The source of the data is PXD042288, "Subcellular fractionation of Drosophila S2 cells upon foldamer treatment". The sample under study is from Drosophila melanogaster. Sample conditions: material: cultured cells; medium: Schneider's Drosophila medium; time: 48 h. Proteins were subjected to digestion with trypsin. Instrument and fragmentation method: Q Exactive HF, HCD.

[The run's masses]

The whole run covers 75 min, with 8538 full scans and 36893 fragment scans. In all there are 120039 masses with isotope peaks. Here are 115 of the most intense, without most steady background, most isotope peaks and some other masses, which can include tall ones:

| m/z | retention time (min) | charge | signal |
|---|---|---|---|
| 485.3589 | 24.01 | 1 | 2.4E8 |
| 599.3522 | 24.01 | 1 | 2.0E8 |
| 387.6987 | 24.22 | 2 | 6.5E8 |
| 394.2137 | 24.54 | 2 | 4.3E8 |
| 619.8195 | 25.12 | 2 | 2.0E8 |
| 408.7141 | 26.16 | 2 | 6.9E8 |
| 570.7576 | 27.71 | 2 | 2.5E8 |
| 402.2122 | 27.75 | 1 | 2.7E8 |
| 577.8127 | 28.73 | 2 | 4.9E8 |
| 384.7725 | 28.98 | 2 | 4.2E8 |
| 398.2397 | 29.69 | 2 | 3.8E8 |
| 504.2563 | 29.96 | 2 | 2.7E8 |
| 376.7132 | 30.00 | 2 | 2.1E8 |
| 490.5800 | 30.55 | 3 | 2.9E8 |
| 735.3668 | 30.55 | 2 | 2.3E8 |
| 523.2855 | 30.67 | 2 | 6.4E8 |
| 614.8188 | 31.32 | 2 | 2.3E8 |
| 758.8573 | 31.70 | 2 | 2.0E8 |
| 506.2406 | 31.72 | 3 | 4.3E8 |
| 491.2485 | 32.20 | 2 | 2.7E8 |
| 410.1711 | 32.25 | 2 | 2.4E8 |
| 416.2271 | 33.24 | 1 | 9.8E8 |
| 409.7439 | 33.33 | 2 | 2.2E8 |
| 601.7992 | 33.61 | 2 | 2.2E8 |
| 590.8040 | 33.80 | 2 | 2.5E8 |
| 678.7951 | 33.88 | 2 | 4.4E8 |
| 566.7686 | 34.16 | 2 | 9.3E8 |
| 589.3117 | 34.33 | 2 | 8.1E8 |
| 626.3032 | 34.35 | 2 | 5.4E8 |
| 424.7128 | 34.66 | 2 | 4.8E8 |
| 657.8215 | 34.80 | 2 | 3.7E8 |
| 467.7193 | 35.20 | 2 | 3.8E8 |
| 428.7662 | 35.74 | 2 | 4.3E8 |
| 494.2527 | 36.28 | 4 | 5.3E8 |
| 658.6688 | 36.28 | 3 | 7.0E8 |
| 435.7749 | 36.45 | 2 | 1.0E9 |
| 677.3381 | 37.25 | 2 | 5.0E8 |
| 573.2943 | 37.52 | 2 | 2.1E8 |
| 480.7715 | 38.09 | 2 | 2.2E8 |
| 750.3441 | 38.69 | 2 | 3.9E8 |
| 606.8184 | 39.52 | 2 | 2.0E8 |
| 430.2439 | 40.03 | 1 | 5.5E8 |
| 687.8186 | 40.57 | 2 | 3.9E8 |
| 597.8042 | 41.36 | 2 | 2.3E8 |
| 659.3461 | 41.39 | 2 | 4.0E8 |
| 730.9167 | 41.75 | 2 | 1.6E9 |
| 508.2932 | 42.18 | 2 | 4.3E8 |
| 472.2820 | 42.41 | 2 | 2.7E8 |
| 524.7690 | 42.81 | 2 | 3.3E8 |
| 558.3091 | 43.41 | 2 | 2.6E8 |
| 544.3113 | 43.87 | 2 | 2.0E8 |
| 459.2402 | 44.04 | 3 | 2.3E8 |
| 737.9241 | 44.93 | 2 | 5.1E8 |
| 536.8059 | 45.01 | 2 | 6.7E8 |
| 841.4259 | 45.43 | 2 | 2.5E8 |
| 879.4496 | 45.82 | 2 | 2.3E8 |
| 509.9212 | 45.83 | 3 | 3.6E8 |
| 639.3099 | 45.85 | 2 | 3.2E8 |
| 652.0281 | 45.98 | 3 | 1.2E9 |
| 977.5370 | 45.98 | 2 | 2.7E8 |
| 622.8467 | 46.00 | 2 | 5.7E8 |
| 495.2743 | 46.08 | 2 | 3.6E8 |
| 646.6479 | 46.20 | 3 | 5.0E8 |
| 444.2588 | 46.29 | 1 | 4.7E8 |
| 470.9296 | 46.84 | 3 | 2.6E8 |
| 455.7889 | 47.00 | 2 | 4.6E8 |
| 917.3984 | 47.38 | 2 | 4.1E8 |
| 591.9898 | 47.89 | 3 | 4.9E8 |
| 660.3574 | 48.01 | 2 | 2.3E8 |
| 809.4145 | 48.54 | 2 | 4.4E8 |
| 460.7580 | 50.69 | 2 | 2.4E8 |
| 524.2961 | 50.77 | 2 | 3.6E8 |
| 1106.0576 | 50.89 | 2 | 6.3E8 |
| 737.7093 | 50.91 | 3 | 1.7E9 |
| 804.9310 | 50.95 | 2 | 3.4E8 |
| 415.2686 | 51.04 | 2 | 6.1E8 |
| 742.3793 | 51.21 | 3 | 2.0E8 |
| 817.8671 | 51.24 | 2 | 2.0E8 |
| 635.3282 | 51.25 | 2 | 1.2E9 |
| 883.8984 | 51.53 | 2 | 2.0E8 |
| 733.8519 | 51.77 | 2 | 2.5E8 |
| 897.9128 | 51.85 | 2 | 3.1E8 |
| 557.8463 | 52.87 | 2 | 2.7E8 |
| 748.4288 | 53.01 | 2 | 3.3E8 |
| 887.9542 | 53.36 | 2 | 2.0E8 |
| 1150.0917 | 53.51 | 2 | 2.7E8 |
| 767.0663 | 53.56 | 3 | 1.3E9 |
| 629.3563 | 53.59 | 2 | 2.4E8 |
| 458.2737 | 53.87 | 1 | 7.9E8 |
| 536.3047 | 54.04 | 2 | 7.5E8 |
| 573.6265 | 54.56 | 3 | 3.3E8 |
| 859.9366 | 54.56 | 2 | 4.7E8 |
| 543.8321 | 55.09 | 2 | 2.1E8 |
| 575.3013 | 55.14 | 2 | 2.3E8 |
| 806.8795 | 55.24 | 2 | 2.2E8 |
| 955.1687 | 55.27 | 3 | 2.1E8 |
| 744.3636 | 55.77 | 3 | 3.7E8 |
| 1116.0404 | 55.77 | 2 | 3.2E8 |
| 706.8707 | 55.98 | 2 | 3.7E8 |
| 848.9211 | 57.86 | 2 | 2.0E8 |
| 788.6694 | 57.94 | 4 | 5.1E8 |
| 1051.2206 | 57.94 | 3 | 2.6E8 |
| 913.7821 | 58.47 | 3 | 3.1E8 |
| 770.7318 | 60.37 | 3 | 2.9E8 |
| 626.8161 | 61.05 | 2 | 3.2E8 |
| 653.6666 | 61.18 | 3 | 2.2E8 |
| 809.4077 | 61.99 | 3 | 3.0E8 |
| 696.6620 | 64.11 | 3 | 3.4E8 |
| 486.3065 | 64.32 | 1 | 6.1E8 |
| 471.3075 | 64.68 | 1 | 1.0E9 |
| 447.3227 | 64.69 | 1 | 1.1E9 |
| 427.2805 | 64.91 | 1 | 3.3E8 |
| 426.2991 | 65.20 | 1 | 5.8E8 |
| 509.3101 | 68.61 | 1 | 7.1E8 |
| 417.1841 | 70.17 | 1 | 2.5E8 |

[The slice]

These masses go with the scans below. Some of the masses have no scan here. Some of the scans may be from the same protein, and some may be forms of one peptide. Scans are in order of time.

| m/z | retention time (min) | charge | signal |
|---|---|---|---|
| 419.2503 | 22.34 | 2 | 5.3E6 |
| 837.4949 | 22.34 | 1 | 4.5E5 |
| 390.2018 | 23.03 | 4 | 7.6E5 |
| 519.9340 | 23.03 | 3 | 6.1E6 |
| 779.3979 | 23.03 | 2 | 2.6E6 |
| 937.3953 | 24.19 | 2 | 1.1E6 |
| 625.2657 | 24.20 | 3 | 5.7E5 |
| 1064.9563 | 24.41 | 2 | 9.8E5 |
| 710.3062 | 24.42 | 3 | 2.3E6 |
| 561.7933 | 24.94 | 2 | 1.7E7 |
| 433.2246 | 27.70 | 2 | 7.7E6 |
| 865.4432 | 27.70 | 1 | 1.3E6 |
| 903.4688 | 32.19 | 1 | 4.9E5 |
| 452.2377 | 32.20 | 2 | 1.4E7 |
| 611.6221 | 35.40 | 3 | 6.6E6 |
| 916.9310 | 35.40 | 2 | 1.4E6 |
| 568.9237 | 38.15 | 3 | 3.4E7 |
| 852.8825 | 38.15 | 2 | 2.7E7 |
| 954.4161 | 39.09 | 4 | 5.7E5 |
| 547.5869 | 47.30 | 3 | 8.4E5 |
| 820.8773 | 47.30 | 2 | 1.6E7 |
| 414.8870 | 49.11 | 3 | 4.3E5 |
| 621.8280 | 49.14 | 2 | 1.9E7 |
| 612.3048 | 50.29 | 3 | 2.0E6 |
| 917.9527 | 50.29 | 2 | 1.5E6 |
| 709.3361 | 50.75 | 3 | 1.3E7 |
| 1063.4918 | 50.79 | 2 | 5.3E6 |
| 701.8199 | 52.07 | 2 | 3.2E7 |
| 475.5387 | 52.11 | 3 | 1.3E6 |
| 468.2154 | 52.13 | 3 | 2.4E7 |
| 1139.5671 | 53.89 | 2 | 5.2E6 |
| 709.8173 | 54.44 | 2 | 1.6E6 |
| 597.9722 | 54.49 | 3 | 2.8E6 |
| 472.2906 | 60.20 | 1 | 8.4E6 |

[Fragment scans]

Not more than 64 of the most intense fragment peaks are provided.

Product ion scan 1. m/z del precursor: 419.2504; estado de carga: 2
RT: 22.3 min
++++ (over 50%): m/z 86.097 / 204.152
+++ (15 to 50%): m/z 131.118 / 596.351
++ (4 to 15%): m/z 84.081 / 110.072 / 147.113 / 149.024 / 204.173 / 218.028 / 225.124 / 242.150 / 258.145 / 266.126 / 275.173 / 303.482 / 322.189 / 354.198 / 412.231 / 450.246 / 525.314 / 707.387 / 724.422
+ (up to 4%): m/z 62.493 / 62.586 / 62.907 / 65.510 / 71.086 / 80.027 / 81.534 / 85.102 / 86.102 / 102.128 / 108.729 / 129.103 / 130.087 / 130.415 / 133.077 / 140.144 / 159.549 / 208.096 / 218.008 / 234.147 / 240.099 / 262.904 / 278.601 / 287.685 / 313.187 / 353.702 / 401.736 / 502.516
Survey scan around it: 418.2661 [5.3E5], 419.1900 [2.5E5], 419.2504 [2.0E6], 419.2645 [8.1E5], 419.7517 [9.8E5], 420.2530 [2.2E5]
Annotation:
| m/z | ion |
|---|---|
| 84.081 | Imm-K-NH3 |
| 86.097 | Imm-L/I |
| 110.072 | Imm-H |
| 129.103 | y1-H2O |
| 130.087 | y1-NH3 |
| 147.113 | y1 |
| 225.124 | b2-NH3 |
| 242.150 | b2 |
| 258.145 | y2-NH3 |
| 266.126 | internal-HQ |
| 275.173 | y2 |
| 313.187 | b3 |
| 322.189 | internal-ALH |
| 354.198 | y6-NH3 2+ |
| 412.231 | y3 |
| 450.246 | internal-QALH |
| 525.314 | y4 |
| 596.351 | y5 |
| 707.387 | y6-NH3 |
Call: LQALHQK
Conf.: 99%
Close rivals: none close

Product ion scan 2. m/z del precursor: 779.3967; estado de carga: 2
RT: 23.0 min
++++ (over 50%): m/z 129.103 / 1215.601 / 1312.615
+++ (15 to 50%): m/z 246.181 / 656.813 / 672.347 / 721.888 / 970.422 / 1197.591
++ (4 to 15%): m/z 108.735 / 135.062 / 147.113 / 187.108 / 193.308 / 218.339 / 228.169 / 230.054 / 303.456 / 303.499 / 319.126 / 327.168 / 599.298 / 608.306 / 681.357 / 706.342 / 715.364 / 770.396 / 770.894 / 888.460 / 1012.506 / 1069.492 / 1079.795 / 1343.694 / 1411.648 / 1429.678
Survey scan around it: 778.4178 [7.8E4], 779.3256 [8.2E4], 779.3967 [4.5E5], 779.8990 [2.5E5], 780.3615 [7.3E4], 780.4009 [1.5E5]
Annotation:
| m/z | ion |
|---|---|
| 129.103 | y1-H2O |
| 147.113 | y1 |
| 187.108 | a2 |
| 246.181 | y2 |
| 599.298 | b11 2+ |
| 608.306 | y11 2+ |
| 656.813 | b12 2+ |
| 672.347 | y12 2+ |
| 706.342 | b13 2+ |
| 721.888 | y13 2+ |
| 770.396 | precursor-H2O 2+ |
| 770.894 | precursor-NH3 2+ |
| 888.460 | y8 |
| 1012.506 | b9 |
| 1197.591 | b11 |
| 1215.601 | y11 |
| 1312.615 | b12 |
| 1343.694 | y12 |
Call: DVKPTERGEGQDVK
Conf.: 99%
Close rivals: none close

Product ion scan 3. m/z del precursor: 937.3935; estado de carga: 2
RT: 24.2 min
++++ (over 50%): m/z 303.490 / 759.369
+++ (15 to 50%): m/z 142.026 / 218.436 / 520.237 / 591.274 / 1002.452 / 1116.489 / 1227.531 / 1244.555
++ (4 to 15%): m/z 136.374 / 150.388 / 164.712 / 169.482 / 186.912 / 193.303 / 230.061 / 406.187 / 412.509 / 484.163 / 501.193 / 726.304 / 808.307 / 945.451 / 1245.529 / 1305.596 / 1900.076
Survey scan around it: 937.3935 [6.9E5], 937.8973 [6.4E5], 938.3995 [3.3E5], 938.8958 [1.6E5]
Annotation:
| m/z | ion |
|---|---|
| 406.187 | y4 |
| 484.163 | b5-NH3 |
| 501.193 | b5 |
| 520.237 | y5 |
| 591.274 | y6 |
| 759.369 | y8 |
| 1002.452 | y11 |
| 1116.489 | y12 |
| 1227.531 | y13-NH3 |
| 1244.555 | y13 |
Call: DEANAEQNGGEPAANSGDK
Conf.: 90%
Close rivals: none close

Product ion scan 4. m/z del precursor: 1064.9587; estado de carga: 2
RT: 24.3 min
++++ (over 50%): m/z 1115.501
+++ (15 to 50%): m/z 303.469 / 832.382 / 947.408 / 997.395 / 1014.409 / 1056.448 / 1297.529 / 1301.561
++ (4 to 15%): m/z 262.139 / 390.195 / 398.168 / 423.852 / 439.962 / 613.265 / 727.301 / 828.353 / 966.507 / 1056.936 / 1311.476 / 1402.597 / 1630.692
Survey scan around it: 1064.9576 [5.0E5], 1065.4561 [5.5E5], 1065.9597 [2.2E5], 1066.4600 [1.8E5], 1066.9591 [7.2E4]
Annotation:
| m/z | ion |
|---|---|
| 262.139 | y2 |
| 390.195 | y4 |
| 398.168 | b4 |
| 613.265 | b6 |
| 727.301 | b7 |
| 828.353 | b8 |
| 832.382 | y8 |
| 947.408 | y9 |
| 997.395 | b10-NH3 |
| 1014.409 | b10 |
| 1056.448 | precursor-NH3 2+ |
| 1115.501 | y11 |
| 1297.529 | b13 |
| 1301.561 | y13 |
| 1402.597 | y14 |
| 1630.692 | y16 |
Call: PGDQTNNTGEPADGQQEGADK
Conf.: 99%
Close rivals: none close

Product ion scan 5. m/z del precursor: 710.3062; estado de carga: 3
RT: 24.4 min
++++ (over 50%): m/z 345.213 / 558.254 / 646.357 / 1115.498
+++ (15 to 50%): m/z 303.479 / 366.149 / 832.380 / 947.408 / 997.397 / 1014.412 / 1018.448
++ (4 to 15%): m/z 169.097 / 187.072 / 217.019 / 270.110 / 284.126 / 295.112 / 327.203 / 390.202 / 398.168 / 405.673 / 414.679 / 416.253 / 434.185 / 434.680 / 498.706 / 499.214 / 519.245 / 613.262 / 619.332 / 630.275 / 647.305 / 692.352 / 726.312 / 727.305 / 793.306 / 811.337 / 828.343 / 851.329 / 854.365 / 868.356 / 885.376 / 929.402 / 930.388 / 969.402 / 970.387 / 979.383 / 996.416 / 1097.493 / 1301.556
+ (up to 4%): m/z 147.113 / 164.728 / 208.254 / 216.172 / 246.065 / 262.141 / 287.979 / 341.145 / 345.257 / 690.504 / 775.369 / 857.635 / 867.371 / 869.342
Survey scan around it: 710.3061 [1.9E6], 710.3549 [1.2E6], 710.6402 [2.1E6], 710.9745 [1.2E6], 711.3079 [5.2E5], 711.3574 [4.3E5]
The same neutral mass as scan 4, in a different charge state and at about the same time. Shared peaks include that scan's b8, b10, y2, y4, y8, y9, y11 and y13.
Annotation:
| m/z | ion |
|---|---|
| 147.113 | y1 |
| 169.097 | internal-PA |
| 187.072 | internal-GE |
| 262.141 | y2 |
| 270.110 | b3 |
| 284.126 | internal-GEP |
| 341.145 | internal-PADG |
| 390.202 | y4 |
| 398.168 | b4 |
| 499.214 | b5 |
| 519.245 | y5 |
| 558.254 | y11 2+ |
| 613.262 | b6 |
| 630.275 | y6-NH3 |
| 647.305 | y6 |
| 727.305 | b7 |
| 775.369 | y7 |
| 811.337 | b8-NH3 |
| 828.343 | b8 |
| 832.380 | y8 |
| 867.371 | b9-H2O |
| 868.356 | b9-NH3 |
| 885.376 | b9 |
| 929.402 | y9-H2O |
| 947.408 | y9 |
| 996.416 | b10-H2O |
| 997.397 | b10-NH3 |
| 1014.412 | b10 |
| 1018.448 | y10 |
| 1097.493 | y11-H2O |
| 1115.498 | y11 |
| 1301.556 | y13 |
Call: PGDQTNNTGEPADGQQEGADK
Conf.: 99%
Close rivals: none close

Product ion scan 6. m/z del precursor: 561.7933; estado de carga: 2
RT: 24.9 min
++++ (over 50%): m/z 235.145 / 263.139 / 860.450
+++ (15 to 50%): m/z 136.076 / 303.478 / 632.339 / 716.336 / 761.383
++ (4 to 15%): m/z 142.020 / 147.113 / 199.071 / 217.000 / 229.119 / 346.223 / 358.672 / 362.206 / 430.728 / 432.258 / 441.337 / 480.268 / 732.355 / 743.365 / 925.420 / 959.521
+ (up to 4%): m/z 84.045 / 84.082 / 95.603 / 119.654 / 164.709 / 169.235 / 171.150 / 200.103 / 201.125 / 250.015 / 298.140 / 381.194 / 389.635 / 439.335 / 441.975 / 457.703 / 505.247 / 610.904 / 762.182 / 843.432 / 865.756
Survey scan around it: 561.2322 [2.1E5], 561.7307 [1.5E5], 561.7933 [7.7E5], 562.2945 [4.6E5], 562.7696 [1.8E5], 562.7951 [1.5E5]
Annotation:
| m/z | ion |
|---|---|
| 84.045 | Imm-E-H2O |
| 84.082 | Imm-K-NH3 |
| 136.076 | Imm-Y |
| 147.113 | y1 |
| 201.125 | internal-VE-CO |
| 229.119 | internal-VE |
| 235.145 | a2 |
| 263.139 | b2 |
| 362.206 | b3 |
| 381.194 | y6 2+ |
| 430.728 | y7 2+ |
| 432.258 | y3 |
| 480.268 | y8 2+ |
| 632.339 | y5 |
| 743.365 | y6-H2O |
| 761.383 | y6 |
| 843.432 | y7-NH3 |
| 860.450 | y7 |
| 959.521 | y8 |
Call: YVVEAEREK
Conf.: 99%
Close rivals: none close

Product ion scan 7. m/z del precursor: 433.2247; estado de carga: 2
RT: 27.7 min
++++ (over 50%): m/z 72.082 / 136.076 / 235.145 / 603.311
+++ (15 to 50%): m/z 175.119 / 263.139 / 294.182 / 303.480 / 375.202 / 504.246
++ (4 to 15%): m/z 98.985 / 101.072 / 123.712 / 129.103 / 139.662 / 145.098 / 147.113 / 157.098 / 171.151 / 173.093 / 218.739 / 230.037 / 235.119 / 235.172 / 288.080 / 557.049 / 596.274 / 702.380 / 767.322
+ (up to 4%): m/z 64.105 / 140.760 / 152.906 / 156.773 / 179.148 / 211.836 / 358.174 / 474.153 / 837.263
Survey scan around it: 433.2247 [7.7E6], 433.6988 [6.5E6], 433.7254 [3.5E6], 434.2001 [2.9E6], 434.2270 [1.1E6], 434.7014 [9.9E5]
Against scan 6, this peptide measures about 257.14 Da lighter. The peaks in common include that scan's b2. Moved by the same mass: scan 6's y3 to 175.119 (y1 here), y5 to 375.202 (y3 here), y6 to 504.246 (y4 here), y7 to 603.311 (y5 here), y8 to 702.380 (y6 here).
Annotation:
| m/z | ion |
|---|---|
| 72.082 | Imm-V |
| 136.076 | Imm-Y |
| 175.119 | y1 |
| 235.145 | a2 |
| 263.139 | b2 |
| 358.174 | y3-NH3 |
| 375.202 | y3 |
| 504.246 | y4 |
| 603.311 | y5 |
| 702.380 | y6 |
Call: YVVEAER
Conf.: 99%
Close rivals: none close

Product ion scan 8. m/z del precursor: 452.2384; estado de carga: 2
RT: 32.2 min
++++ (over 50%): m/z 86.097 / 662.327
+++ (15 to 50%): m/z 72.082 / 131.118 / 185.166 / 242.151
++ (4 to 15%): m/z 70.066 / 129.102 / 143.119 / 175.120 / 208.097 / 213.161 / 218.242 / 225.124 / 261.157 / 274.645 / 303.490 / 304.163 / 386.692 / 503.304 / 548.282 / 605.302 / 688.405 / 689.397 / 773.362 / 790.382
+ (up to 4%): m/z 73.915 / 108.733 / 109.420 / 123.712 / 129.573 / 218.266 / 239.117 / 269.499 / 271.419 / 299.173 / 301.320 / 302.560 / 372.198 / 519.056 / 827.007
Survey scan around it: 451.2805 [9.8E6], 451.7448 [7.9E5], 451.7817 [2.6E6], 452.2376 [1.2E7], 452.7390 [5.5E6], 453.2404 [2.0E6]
Annotation:
| m/z | ion |
|---|---|
| 70.066 | Imm-P |
| 86.097 | Imm-L/I |
| 175.120 | y1 |
| 225.124 | b2-NH3 |
| 242.151 | b2 |
| 274.645 | y4 2+ |
| 299.173 | b3 |
| 304.163 | y2 |
| 386.692 | y7-H2O 2+ |
| 548.282 | y4 |
| 605.302 | y5 |
| 662.327 | y6 |
| 773.362 | y7-NH3 |
| 790.382 | y7 |
Call: LQGGPFER
Conf.: 99%
Close rivals: none close

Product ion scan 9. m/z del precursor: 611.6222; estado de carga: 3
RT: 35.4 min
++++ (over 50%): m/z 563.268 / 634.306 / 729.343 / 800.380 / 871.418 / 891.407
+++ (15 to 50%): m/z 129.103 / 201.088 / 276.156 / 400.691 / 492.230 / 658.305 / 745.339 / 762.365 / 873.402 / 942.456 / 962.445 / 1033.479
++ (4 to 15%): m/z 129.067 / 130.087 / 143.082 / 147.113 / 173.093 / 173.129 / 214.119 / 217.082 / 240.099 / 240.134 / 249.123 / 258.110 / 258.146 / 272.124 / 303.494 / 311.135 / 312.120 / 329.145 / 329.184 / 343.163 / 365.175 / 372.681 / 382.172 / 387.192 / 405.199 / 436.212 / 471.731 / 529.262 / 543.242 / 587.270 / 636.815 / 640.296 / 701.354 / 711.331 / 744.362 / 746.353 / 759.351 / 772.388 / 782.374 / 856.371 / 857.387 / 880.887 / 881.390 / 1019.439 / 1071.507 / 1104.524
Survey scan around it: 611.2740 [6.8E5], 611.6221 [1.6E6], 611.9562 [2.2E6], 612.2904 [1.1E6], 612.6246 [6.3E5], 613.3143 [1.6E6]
Annotation:
| m/z | ion |
|---|---|
| 129.103 | y1-H2O |
| 130.087 | y1-NH3 |
| 143.082 | internal-AA |
| 147.113 | y1 |
| 173.093 | internal-EA-CO |
| 201.088 | internal-EA |
| 214.119 | internal-AAA |
| 217.082 | internal-SE |
| 240.099 | internal-EQ-H2O |
| 240.134 | b2-H2O |
| 258.110 | internal-EQ |
| 258.146 | b2 |
| 272.124 | internal-EAA |
| 276.156 | y2 |
| 311.135 | internal-AEQ-H2O |
| 329.145 | internal-AEQ |
| 329.184 | b3 |
| 343.163 | internal-EAAA |
| 365.175 | b7 2+ |
| 372.681 | y7-H2O 2+ |
| 387.192 | y3-H2O |
| 400.691 | b8 2+ |
| 405.199 | y3 |
| 436.212 | b9 2+ |
| 471.731 | b10 2+ |
| 492.230 | y4 |
| 563.268 | y5 |
| 587.270 | b5 |
| 634.306 | y6 |
| 640.296 | b6-H2O |
| 658.305 | b6 |
| 711.331 | b7-H2O |
| 729.343 | b7 |
| 745.339 | y7-NH3 |
| 762.365 | y7 |
| 772.388 | a8 |
| 782.374 | b8-H2O |
| 800.380 | b8 |
| 871.418 | b9 |
| 873.402 | y8-H2O |
| 891.407 | y8 |
| 942.456 | b10 |
| 962.445 | y9 |
| 1033.479 | y10 |
| 1071.507 | b11 |
| 1104.524 | y11 |
Call: KEAEEAAAAAEQAASEEK
Conf.: 99%
Close rivals: none close

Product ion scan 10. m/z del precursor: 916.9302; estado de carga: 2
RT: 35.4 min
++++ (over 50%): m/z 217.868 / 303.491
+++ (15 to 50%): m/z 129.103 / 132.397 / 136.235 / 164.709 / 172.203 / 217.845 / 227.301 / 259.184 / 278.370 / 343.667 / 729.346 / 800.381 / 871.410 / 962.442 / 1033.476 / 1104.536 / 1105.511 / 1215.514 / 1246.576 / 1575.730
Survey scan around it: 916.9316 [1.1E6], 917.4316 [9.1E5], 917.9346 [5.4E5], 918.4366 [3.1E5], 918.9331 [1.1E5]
Same neutral mass as scan 9, in a different charge state and at about the same time. The peaks in common include that scan's b7, b8, b9, y9, y10 and y11.
Annotation:
| m/z | ion |
|---|---|
| 129.103 | y1-H2O |
| 729.346 | b7 |
| 800.381 | b8 |
| 871.410 | b9 |
| 962.442 | y9 |
| 1033.476 | y10 |
| 1104.536 | y11 |
| 1246.576 | y13 |
| 1575.730 | y16 |
Call: KEAEEAAAAAEQAASEEK
Conf.: 90%
Close rivals: none close

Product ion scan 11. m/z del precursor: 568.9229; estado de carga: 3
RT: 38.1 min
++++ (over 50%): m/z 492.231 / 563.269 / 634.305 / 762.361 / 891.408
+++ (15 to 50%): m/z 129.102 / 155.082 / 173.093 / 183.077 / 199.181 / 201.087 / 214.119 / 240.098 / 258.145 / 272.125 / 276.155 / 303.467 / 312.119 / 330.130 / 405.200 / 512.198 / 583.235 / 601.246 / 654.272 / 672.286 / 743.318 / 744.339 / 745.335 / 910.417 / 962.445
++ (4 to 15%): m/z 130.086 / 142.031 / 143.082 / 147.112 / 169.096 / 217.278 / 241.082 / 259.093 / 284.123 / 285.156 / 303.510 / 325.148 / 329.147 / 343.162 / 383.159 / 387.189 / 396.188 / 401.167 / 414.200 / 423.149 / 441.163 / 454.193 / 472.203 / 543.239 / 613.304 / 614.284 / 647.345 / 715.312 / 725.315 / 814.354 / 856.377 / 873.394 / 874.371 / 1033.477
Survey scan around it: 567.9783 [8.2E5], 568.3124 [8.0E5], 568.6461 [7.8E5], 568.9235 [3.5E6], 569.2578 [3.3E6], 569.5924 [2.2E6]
Compared with scan 9, the neutral mass is about 128.10 Da lighter. Recurring here: that scan's y3, y4, y5, y6, y7, y8, y9 and y10. Moved by the same mass: scan 9's b3 to 201.087 (b2 here), b7 to 601.246 (b6 here), b8 to 672.286 (b7 here), b9 to 743.318 (b8 here), b10 to 814.354 (b9 here).
Annotation:
| m/z | ion |
|---|---|
| 129.102 | y1-H2O |
| 130.086 | y1-NH3 |
| 143.082 | internal-AA |
| 147.112 | y1 |
| 173.093 | a2 |
| 183.077 | b2-H2O |
| 201.087 | b2 |
| 214.119 | internal-AAA |
| 241.082 | internal-EE-H2O |
| 258.145 | y2-H2O |
| 259.093 | internal-EE |
| 272.125 | internal-EAA |
| 276.155 | y2 |
| 285.156 | internal-AAAA |
| 312.119 | b3-H2O |
| 329.147 | internal-AEQ |
| 330.130 | b3 |
| 343.162 | internal-EAAA |
| 387.189 | y3-H2O |
| 401.167 | internal-AEEA |
| 405.200 | y3 |
| 441.163 | b4-H2O |
| 492.231 | y4 |
| 512.198 | b5-H2O |
| 563.269 | y5 |
| 583.235 | b6-H2O |
| 601.246 | b6 |
| 634.305 | y6 |
| 654.272 | b7-H2O |
| 672.286 | b7 |
| 725.315 | b8-H2O |
| 743.318 | b8 |
| 745.335 | y7-NH3 |
| 762.361 | y7 |
| 814.354 | b9 |
| 873.394 | y8-H2O |
| 874.371 | y8-NH3 |
| 891.408 | y8 |
| 962.445 | y9 |
| 1033.477 | y10 |
Call: EAEEAAAAAEQAASEEK
Conf.: 99%
Close rivals: none close

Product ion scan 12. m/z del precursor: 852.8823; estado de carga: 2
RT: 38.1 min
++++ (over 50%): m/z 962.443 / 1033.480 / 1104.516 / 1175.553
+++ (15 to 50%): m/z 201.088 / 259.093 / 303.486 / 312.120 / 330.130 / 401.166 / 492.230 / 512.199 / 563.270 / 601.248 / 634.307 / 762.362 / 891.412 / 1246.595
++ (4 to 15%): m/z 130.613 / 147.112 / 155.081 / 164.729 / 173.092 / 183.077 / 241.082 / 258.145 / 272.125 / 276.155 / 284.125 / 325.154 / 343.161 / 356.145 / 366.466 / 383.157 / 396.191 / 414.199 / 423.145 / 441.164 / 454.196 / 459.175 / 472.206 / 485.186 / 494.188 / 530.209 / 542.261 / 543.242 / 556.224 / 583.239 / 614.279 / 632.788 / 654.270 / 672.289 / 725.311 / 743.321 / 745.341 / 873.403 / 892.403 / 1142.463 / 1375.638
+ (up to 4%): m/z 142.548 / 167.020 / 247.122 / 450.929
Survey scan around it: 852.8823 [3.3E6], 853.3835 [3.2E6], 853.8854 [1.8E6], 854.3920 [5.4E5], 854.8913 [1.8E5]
The same neutral mass as scan 11, in a different charge state and at about the same time. Recurring here: that scan's y2, y4, y5, y6, y7, y8, y9 and y10.
Annotation:
| m/z | ion |
|---|---|
| 147.112 | y1 |
| 173.092 | a2 |
| 183.077 | b2-H2O |
| 201.088 | b2 |
| 241.082 | internal-EE-H2O |
| 258.145 | y2-H2O |
| 259.093 | internal-EE |
| 272.125 | internal-EAA |
| 276.155 | y2 |
| 312.120 | b3-H2O |
| 330.130 | b3 |
| 343.161 | internal-EAAA |
| 401.166 | internal-AEEA |
| 441.164 | b4-H2O |
| 459.175 | b4 |
| 492.230 | y4 |
| 512.199 | b5-H2O |
| 530.209 | b5 |
| 563.270 | y5 |
| 583.239 | b6-H2O |
| 601.248 | b6 |
| 634.307 | y6 |
| 654.270 | b7-H2O |
| 672.289 | b7 |
| 725.311 | b8-H2O |
| 743.321 | b8 |
| 745.341 | y7-NH3 |
| 762.362 | y7 |
| 873.403 | y8-H2O |
| 891.412 | y8 |
| 962.443 | y9 |
| 1033.480 | y10 |
| 1104.516 | y11 |
| 1175.553 | y12 |
| 1246.595 | y13 |
| 1375.638 | y14 |
Call: EAEEAAAAAEQAASEEK
Conf.: 99%
Close rivals: none close

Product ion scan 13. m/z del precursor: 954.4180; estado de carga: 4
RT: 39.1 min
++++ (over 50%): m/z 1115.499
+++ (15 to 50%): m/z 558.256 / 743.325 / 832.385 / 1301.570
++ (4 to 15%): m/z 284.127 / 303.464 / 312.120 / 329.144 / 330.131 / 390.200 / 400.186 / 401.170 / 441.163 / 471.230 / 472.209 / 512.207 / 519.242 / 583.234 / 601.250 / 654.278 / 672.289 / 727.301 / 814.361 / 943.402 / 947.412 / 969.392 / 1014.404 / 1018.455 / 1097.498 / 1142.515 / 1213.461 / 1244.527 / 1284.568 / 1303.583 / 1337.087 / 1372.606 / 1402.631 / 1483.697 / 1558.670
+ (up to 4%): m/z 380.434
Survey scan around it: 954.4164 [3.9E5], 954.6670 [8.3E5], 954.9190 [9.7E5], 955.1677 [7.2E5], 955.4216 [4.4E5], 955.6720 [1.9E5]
Compared with scan 4, the neutral mass is about 1685.74 Da heavier. The peaks in common include that scan's y4, y8, y9, y11 and y13.
Annotation:
| m/z | ion |
|---|---|
| 284.127 | internal-GEP |
| 312.120 | b3-H2O |
| 330.131 | b3 |
| 390.200 | y4 |
| 400.186 | internal-AAEQ |
| 401.170 | internal-AEEA |
| 441.163 | b4-H2O |
| 512.207 | b5-H2O |
| 519.242 | y5 |
| 558.256 | y11 2+ |
| 583.234 | b6-H2O |
| 601.250 | b6 |
| 654.278 | b7-H2O |
| 672.289 | b7 |
| 743.325 | b8 |
| 814.361 | b9 |
| 832.385 | y8 |
| 943.402 | b10 |
| 947.412 | y9 |
| 1018.455 | y10 |
| 1097.498 | y11-H2O |
| 1115.499 | y11 |
| 1142.515 | b12 |
| 1301.570 | y13 |
| 1337.087 | y26 2+ |
| 1372.606 | y27 2+ |
| 1402.631 | y14 |
| 1558.670 | b16 |
Call: EAEEAAAAAEQAASEEKPGDQTNNTGEPADGQQEGADK
Conf.: 90%
Close rivals: none close

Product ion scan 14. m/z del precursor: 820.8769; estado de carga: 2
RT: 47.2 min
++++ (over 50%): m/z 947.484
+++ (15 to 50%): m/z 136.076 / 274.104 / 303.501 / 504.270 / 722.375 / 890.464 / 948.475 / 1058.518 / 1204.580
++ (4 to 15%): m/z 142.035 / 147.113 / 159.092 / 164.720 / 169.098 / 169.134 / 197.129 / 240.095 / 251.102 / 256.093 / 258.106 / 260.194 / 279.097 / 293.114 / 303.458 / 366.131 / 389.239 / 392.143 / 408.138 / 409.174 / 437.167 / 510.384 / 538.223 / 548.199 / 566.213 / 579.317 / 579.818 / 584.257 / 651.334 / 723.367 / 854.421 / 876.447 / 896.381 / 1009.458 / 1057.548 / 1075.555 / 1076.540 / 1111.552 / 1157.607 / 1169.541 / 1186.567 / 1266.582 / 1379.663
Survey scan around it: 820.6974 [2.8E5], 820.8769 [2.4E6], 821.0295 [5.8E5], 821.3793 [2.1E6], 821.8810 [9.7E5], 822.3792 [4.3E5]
Annotation:
| m/z | ion |
|---|---|
| 136.076 | Imm-Y |
| 147.113 | y1 |
| 169.098 | internal-PA |
| 251.102 | internal-DY-CO |
| 256.093 | b3-H2O |
| 260.194 | y2 |
| 274.104 | b3 |
| 279.097 | internal-DY |
| 293.114 | internal-YE |
| 366.131 | internal-SDY |
| 389.239 | y3 |
| 392.143 | internal-FDE |
| 408.138 | internal-DYE |
| 409.174 | a4 |
| 437.167 | b4 |
| 504.270 | y4 |
| 548.199 | b5-H2O |
| 566.213 | b5 |
| 651.334 | y5 |
| 722.375 | y6 |
| 890.464 | y8 |
| 947.484 | y9 |
| 1058.518 | y10-NH3 |
| 1075.555 | y10 |
| 1186.567 | y11-H2O |
| 1204.580 | y11 |
Call: ASDYEQGPAAFDELK
Conf.: 99%
Close rivals: none close

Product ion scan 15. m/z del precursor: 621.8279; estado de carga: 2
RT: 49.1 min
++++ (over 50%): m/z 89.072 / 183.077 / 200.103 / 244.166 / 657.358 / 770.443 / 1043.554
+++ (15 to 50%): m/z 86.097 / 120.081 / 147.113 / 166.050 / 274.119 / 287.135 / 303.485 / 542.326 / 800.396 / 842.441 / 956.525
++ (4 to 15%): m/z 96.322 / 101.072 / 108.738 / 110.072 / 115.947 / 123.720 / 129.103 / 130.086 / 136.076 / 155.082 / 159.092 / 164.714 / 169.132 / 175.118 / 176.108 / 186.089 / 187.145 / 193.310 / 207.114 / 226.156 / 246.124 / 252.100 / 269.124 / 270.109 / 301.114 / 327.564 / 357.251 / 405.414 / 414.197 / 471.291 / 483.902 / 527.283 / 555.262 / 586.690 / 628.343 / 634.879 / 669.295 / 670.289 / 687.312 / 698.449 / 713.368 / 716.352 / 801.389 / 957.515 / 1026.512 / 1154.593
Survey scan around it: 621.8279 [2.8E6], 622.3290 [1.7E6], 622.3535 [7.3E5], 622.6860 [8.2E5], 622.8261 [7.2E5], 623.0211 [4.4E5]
Annotation:
| m/z | ion |
|---|---|
| 86.097 | Imm-L/I |
| 101.072 | Imm-Q |
| 129.103 | y1-H2O |
| 130.086 | y1-NH3 |
| 147.113 | y1 |
| 159.092 | Imm-W |
| 183.077 | b2-NH3 |
| 186.089 | internal-AN |
| 200.103 | b2 |
| 226.156 | y2-H2O |
| 244.166 | y2 |
| 246.124 | internal-SW-CO |
| 269.124 | b3-H2O |
| 270.109 | b3-NH3 |
| 274.119 | internal-SW |
| 287.135 | b3 |
| 301.114 | internal-DAN |
| 357.251 | y3 |
| 414.197 | internal-LDAN |
| 471.291 | y4 |
| 542.326 | y5 |
| 657.358 | y6 |
| 770.443 | y7 |
| 956.525 | y8 |
| 1043.554 | y9 |
| 1154.593 | y10-NH3 |
Call: AQSWLDANLPK
Conf.: 99%
Close rivals: none close

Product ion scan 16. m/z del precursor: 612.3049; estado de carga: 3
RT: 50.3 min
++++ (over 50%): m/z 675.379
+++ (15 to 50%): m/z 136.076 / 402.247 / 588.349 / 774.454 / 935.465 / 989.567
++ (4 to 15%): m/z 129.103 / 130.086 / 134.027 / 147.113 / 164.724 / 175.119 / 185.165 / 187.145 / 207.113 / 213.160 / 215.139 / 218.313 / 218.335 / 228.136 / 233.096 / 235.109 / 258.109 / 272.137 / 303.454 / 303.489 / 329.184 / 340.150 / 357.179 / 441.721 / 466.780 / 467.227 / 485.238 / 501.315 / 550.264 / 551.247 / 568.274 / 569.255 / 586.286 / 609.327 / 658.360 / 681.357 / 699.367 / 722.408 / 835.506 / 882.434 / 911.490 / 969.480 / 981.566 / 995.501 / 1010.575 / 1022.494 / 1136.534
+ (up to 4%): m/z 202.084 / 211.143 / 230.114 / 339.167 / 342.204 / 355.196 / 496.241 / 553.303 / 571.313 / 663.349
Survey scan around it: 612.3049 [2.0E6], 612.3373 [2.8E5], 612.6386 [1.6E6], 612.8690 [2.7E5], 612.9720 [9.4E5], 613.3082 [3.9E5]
Annotation:
| m/z | ion |
|---|---|
| 175.119 | y1 |
| 185.165 | internal-VI-CO |
| 187.145 | internal-TL-CO |
| 202.084 | internal-NS |
| 213.160 | internal-VI |
| 215.139 | internal-TL |
| 228.136 | internal-VQ |
| 230.114 | a2 |
| 258.109 | b2 |
| 272.137 | y2-NH3 |
| 329.184 | a3 |
| 339.167 | b3-H2O |
| 340.150 | b3-NH3 |
| 357.179 | b3 |
| 402.247 | y3 |
| 467.227 | b4-H2O |
| 485.238 | b4 |
| 501.315 | y4 |
| 568.274 | b5-H2O |
| 569.255 | b5-NH3 |
| 571.313 | y5-NH3 |
| 586.286 | b5 |
| 588.349 | y5 |
| 658.360 | y6-NH3 |
| 675.379 | y6 |
| 681.357 | b6-H2O |
| 699.367 | b6 |
| 774.454 | y7 |
| 882.434 | b8-H2O |
| 935.465 | y8 |
| 1022.494 | y9 |
| 1136.534 | y10 |
Call: QEVQTLNSC[+58.0055]VSSVINR
Conf.: 90%
Close rivals: none close

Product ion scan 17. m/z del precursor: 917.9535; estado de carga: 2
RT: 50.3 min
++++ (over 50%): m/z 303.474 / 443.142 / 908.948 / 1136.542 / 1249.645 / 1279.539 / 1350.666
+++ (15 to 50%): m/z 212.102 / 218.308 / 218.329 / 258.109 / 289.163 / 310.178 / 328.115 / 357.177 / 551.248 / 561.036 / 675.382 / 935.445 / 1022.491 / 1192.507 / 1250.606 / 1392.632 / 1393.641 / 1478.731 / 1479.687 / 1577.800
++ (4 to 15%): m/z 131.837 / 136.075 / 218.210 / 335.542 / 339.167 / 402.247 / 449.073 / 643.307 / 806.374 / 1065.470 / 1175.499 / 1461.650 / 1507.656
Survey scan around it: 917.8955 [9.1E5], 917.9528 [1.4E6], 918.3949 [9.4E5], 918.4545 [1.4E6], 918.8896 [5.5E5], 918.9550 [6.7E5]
The same neutral mass as scan 16, at another charge and at about the same time. Recurring here: that scan's b2, b3, y3, y6, y9 and y10.
Annotation:
| m/z | ion |
|---|---|
| 258.109 | b2 |
| 289.163 | y2 |
| 339.167 | b3-H2O |
| 357.177 | b3 |
| 402.247 | y3 |
| 675.382 | y6 |
| 908.948 | precursor-H2O 2+ |
| 1022.491 | y9 |
| 1136.542 | y10 |
| 1350.666 | y12 |
| 1478.731 | y13 |
| 1577.800 | y14 |
Call: QEVQTLNSC[+58.0055]VSSVINR
Conf.: 90%
Close rivals: none close

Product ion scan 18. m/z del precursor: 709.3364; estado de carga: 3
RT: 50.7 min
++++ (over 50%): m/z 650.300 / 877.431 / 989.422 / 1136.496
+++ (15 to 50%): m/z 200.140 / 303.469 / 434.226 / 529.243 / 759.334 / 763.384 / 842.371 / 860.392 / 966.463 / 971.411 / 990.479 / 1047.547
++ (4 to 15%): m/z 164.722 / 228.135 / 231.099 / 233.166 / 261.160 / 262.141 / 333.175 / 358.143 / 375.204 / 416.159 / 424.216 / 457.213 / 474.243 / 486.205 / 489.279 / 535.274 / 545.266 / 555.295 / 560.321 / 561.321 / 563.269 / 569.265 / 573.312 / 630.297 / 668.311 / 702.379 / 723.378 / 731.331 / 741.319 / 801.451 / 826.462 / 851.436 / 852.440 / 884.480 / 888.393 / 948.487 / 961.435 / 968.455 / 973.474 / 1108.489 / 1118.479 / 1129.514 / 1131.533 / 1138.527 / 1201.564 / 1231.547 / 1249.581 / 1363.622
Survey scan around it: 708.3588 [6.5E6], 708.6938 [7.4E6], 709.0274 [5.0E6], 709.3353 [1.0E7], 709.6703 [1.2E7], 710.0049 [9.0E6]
Annotation:
| m/z | ion |
|---|---|
| 231.099 | internal-TE |
| 233.166 | internal-FI-CO |
| 261.160 | internal-FI |
| 262.141 | y2 |
| 333.175 | y3 |
| 375.204 | internal-FIN |
| 416.159 | b3 |
| 434.226 | y4 |
| 529.243 | b4 |
| 563.269 | y5 |
| 630.297 | b5 |
| 650.300 | y6 |
| 741.319 | b6-H2O |
| 759.334 | b6 |
| 763.384 | y7 |
| 842.371 | b7-H2O |
| 877.431 | y8 |
| 961.435 | a8 |
| 971.411 | b8-H2O |
| 989.422 | b8 |
| 1118.479 | b9-H2O |
| 1136.496 | b9 |
| 1249.581 | b10 |
| 1363.622 | b11 |
Call: YDHLTETEFINISETADK
Conf.: 99%
Close rivals: none close
Probable co-eluting peptide: QVM(+15.99)VVPVGPAYDQYAQSVR (3+, m/z 708.36): b2 228.135, b4 474.243, y4 489.279, y5 560.321, b5 573.312, y6 723.378, y7 851.436, y8 966.463

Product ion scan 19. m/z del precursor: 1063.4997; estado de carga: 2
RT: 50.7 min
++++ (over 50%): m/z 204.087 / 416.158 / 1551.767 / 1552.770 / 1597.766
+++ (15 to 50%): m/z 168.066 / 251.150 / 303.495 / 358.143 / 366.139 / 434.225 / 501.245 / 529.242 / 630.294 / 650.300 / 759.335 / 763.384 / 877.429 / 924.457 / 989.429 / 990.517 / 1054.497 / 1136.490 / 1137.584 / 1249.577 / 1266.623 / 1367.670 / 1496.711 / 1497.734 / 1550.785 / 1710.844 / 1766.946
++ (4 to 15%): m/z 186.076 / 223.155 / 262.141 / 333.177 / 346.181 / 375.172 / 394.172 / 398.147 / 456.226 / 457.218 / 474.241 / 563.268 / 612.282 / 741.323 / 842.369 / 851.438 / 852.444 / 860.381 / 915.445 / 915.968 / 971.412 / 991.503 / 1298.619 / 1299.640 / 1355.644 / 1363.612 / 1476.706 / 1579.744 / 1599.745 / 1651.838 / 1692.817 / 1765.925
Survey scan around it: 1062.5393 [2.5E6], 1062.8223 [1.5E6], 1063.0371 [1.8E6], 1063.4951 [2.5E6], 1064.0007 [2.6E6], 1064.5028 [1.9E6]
Same neutral mass as scan 18, in a different charge state and at about the same time. Recurring here: scan 18's b11, y2, y3, y4, y5, y6, y7 and y8.
Annotation:
| m/z | ion |
|---|---|
| 223.155 | internal-HL-CO |
| 251.150 | internal-HL |
| 262.141 | y2 |
| 333.177 | y3 |
| 398.147 | b3-H2O |
| 416.158 | b3 |
| 434.225 | y4 |
| 501.245 | a4 |
| 529.242 | b4 |
| 563.268 | y5 |
| 612.282 | b5-H2O |
| 630.294 | b5 |
| 650.300 | y6 |
| 741.323 | b6-H2O |
| 759.335 | b6 |
| 763.384 | y7 |
| 842.369 | b7-H2O |
| 860.381 | b7 |
| 877.429 | y8 |
| 915.445 | y16-H2O 2+ |
| 924.457 | y16 2+ |
| 971.412 | b8-H2O |
| 989.429 | b8 |
| 990.517 | y9 |
| 1054.497 | precursor-H2O 2+ |
| 1136.490 | b9 |
| 1137.584 | y10 |
| 1249.577 | b10 |
| 1266.623 | y11 |
| 1363.612 | b11 |
| 1367.670 | y12 |
| 1476.706 | b12 |
| 1496.711 | y13 |
| 1579.744 | y14-H2O |
| 1597.766 | y14 |
| 1692.817 | y15-H2O |
| 1710.844 | y15 |
Call: YDHLTETEFINISETADK
Conf.: 99%
Close rivals: none close

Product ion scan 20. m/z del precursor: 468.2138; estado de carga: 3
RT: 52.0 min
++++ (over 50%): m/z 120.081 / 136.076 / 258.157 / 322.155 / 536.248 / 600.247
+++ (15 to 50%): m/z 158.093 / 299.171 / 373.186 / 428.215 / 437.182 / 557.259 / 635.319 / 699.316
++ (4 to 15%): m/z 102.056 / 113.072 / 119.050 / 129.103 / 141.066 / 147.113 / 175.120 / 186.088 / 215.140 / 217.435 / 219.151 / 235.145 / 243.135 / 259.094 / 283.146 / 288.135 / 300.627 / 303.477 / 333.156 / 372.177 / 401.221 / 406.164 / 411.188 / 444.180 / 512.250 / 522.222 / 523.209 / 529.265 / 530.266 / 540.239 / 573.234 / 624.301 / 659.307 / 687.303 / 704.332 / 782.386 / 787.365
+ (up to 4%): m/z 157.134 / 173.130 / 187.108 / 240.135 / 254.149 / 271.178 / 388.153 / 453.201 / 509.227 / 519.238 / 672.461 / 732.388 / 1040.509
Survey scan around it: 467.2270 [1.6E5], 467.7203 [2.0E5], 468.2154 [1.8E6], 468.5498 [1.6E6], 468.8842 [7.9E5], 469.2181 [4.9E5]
Annotation:
| m/z | ion |
|---|---|
| 102.056 | Imm-E |
| 120.081 | Imm-F |
| 136.076 | Imm-Y |
| 158.093 | a2 |
| 175.120 | y1 |
| 186.088 | b2 |
| 215.140 | internal-LE-CO |
| 243.135 | internal-LE |
| 258.157 | y2-CH4SO |
| 259.094 | internal-EE |
| 271.178 | a3 |
| 299.171 | b3 |
| 300.627 | y4 2+ |
| 322.155 | y2 |
| 372.177 | internal-LEE |
| 373.186 | y3-CH4SO |
| 388.153 | internal-EEF-H2O |
| 406.164 | internal-EEF |
| 411.188 | b4-NH3 |
| 428.215 | b4 |
| 437.182 | y3 |
| 529.265 | a5 |
| 536.248 | y4-CH4SO |
| 557.259 | b5 |
| 600.247 | y4 |
| 635.319 | y5-CH4SO |
| 687.303 | b6-NH3 |
| 699.316 | y5 |
| 704.332 | b6 |
| 782.386 | y6-CH4SO |
Call: NALEEFVYDM(+15.99)R
Conf.: 99%
Close rivals: none close

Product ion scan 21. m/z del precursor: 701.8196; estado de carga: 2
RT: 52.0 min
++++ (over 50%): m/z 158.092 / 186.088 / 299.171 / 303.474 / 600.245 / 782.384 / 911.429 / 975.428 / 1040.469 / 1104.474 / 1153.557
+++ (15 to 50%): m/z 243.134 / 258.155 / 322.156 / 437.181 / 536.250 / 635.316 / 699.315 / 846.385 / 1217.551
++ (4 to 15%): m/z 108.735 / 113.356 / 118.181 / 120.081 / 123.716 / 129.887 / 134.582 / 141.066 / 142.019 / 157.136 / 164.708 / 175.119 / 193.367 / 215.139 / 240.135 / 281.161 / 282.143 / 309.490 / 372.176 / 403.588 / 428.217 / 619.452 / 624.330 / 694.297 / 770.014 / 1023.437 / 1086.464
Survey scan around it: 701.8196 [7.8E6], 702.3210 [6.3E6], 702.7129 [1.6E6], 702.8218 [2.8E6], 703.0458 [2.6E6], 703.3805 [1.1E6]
The same neutral mass as scan 20, in a different charge state and at about the same time. Recurring here: scan 20's b2, b3, b4, y1, y2, y3, y4 and y5.
Annotation:
| m/z | ion |
|---|---|
| 120.081 | Imm-F |
| 158.092 | a2 |
| 175.119 | y1 |
| 186.088 | b2 |
| 215.139 | internal-LE-CO |
| 243.134 | internal-LE |
| 258.155 | y2-CH4SO |
| 281.161 | b3-H2O |
| 282.143 | b3-NH3 |
| 299.171 | b3 |
| 322.156 | y2 |
| 372.176 | internal-LEE |
| 428.217 | b4 |
| 437.181 | y3 |
| 536.250 | y4-CH4SO |
| 600.245 | y4 |
| 635.316 | y5-CH4SO |
| 699.315 | y5 |
| 782.384 | y6-CH4SO |
| 846.385 | y6 |
| 911.429 | y7-CH4SO |
| 975.428 | y7 |
| 1040.469 | y8-CH4SO |
| 1086.464 | y8-H2O |
| 1104.474 | y8 |
| 1153.557 | y9-CH4SO |
| 1217.551 | y9 |
Call: NALEEFVYDM(+15.99)R
Conf.: 99%
Close rivals: none close

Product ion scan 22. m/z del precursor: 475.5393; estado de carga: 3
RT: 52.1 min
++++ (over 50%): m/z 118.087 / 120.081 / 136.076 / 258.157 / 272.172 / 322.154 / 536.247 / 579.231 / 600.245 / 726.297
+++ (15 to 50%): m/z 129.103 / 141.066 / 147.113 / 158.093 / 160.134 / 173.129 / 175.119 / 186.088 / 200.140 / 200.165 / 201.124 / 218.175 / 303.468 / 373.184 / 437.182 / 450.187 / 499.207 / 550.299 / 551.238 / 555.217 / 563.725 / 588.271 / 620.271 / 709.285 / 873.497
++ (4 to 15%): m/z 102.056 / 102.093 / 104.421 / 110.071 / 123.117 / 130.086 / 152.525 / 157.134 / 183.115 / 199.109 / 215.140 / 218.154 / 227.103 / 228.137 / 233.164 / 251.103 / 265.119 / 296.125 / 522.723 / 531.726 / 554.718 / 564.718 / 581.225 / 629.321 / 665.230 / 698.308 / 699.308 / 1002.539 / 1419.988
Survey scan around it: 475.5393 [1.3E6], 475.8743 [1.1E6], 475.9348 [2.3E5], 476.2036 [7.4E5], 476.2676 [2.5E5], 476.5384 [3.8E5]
Against scan 21, the neutral mass is about 21.97 Da heavier. The peaks in common include scan 21's b2, y1, y2, y3, y4 and y5.
Annotation:
| m/z | ion |
|---|---|
| 102.056 | Imm-E |
| 120.081 | Imm-F |
| 136.076 | Imm-Y |
| 158.093 | a2 |
| 175.119 | y1 |
| 186.088 | b2 |
| 258.157 | y2-CH4SO |
| 322.154 | y2 |
| 373.184 | y3-CH4SO |
| 437.182 | y3 |
| 499.207 | y7 2+ |
| 531.726 | y8-CH4SO 2+ |
| 536.247 | y4-CH4SO |
| 554.718 | y8-H2O 2+ |
| 555.217 | y8-NH3 2+ |
| 563.725 | y8 2+ |
| 588.271 | y9-CH4SO 2+ |
| 600.245 | y4 |
| 620.271 | y9 2+ |
| 699.308 | y5 |
| 709.285 | b6-NH3 |
Call: NALEEFVYDM(+15.99)R + a sodium ion in place of a proton (+21.982 Da) (site open)
Conf.: 90%
Close rivals: none close

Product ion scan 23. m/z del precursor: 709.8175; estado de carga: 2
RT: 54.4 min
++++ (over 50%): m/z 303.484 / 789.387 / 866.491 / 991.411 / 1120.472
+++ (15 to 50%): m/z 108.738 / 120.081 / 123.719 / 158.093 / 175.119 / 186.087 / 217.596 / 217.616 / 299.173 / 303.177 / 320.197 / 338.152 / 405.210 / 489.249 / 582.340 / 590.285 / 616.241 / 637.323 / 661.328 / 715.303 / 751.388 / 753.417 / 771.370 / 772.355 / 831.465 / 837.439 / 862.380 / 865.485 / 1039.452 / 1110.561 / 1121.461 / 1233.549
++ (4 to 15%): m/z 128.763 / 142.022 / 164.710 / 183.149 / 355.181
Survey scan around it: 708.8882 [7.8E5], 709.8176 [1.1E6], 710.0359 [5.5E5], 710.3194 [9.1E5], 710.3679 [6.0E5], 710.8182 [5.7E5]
Compared with scan 21, this peptide measures about 16.00 Da heavier. Recurring here: scan 21's b2, b3 and y1. Shifted by that mass: that scan's y2 to 338.152, y4 to 616.241, y5 to 715.303, y6 to 862.380, y7 to 991.411.
Annotation:
| m/z | ion |
|---|---|
| 120.081 | Imm-F |
| 158.093 | a2 |
| 175.119 | y1 |
| 186.087 | b2 |
| 299.173 | b3 |
| 338.152 | y2 |
| 616.241 | y4 |
| 715.303 | y5 |
| 862.380 | y6 |
| 991.411 | y7 |
| 1120.472 | y8 |
| 1233.549 | y9 |
Call: NALEEFVYDM(+31.99)R
Conf.: 90%
Close rivals: none close

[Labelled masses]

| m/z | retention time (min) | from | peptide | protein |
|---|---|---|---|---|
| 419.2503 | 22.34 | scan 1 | LQALHQK | Hsp110 |
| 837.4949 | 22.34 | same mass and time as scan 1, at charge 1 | LQALHQK | Hsp110 |
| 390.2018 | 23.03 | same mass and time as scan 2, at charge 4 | DVKPTERGEGQDVK | Hsp110 |
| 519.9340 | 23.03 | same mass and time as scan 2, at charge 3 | DVKPTERGEGQDVK | Hsp110 |
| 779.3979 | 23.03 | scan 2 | DVKPTERGEGQDVK | Hsp110 |
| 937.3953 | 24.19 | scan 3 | DEANAEQNGGEPAANSGDK | Hsp110 |
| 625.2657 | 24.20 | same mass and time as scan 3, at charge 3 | DEANAEQNGGEPAANSGDK | Hsp110 |
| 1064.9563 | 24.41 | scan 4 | PGDQTNNTGEPADGQQEGADK | Hsp110 |
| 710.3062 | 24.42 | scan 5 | PGDQTNNTGEPADGQQEGADK | Hsp110 |
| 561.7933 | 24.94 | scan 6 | YVVEAEREK | Hsp110 |
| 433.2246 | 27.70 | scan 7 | YVVEAER | Hsp110 |
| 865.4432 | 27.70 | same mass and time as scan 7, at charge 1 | YVVEAER | Hsp110 |
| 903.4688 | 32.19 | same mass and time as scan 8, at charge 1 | LQGGPFER | Hsp110 |
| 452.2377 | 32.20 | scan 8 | LQGGPFER | Hsp110 |
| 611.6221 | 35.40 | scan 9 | KEAEEAAAAAEQAASEEK | Hsp110 |
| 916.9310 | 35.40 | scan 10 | KEAEEAAAAAEQAASEEK | Hsp110 |
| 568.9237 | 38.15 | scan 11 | EAEEAAAAAEQAASEEK | Hsp110 |
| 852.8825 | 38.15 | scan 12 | EAEEAAAAAEQAASEEK | Hsp110 |
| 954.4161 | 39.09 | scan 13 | EAEEAAAAAEQAASEEKPGDQTNNTGEPADGQQEGADK | Hsp110 |
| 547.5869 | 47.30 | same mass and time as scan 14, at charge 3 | ASDYEQGPAAFDELK | Hsp110 |
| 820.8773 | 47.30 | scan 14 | ASDYEQGPAAFDELK | Hsp110 |
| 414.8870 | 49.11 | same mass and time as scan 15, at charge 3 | AQSWLDANLPK | Hsp110 |
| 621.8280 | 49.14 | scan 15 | AQSWLDANLPK | Hsp110 |
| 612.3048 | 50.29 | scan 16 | QEVQTLNSC[+58.0055]VSSVINR | Hsp110 |
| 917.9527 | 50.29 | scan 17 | QEVQTLNSC[+58.0055]VSSVINR | Hsp110 |
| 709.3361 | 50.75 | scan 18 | YDHLTETEFINISETADK | Hsp110 |
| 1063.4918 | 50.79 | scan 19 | YDHLTETEFINISETADK | Hsp110 |
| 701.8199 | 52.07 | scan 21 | NALEEFVYDM(+15.99)R | Hsp110 |
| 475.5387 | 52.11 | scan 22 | NALEEFVYDM(+15.99)R with a sodium ion in place of a proton (+21.982 Da) (unlocalised) | Hsp110 |
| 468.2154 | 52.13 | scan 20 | NALEEFVYDM(+15.99)R | Hsp110 |
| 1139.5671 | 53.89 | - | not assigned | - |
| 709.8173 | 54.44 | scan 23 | NALEEFVYDM(+31.99)R | Hsp110 |
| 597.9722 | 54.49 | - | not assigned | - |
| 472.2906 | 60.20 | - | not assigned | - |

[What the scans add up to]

- Scans 1, 2, 3, 4, 5, 6, 7, 8, 9, 10, 11, 12, 13, 14, 15, 16, 17, 18, 19, 20, 21, 22 and 23: 15 peptides of Heatshock protein cognate 70Cb (Hsp110, Q9XZT5). These scans cover residues 461-474, 496-534, 583-593, 596-612, 640-646, 654-668, 688-716, 735-750 and 766-784 of its 804 residues.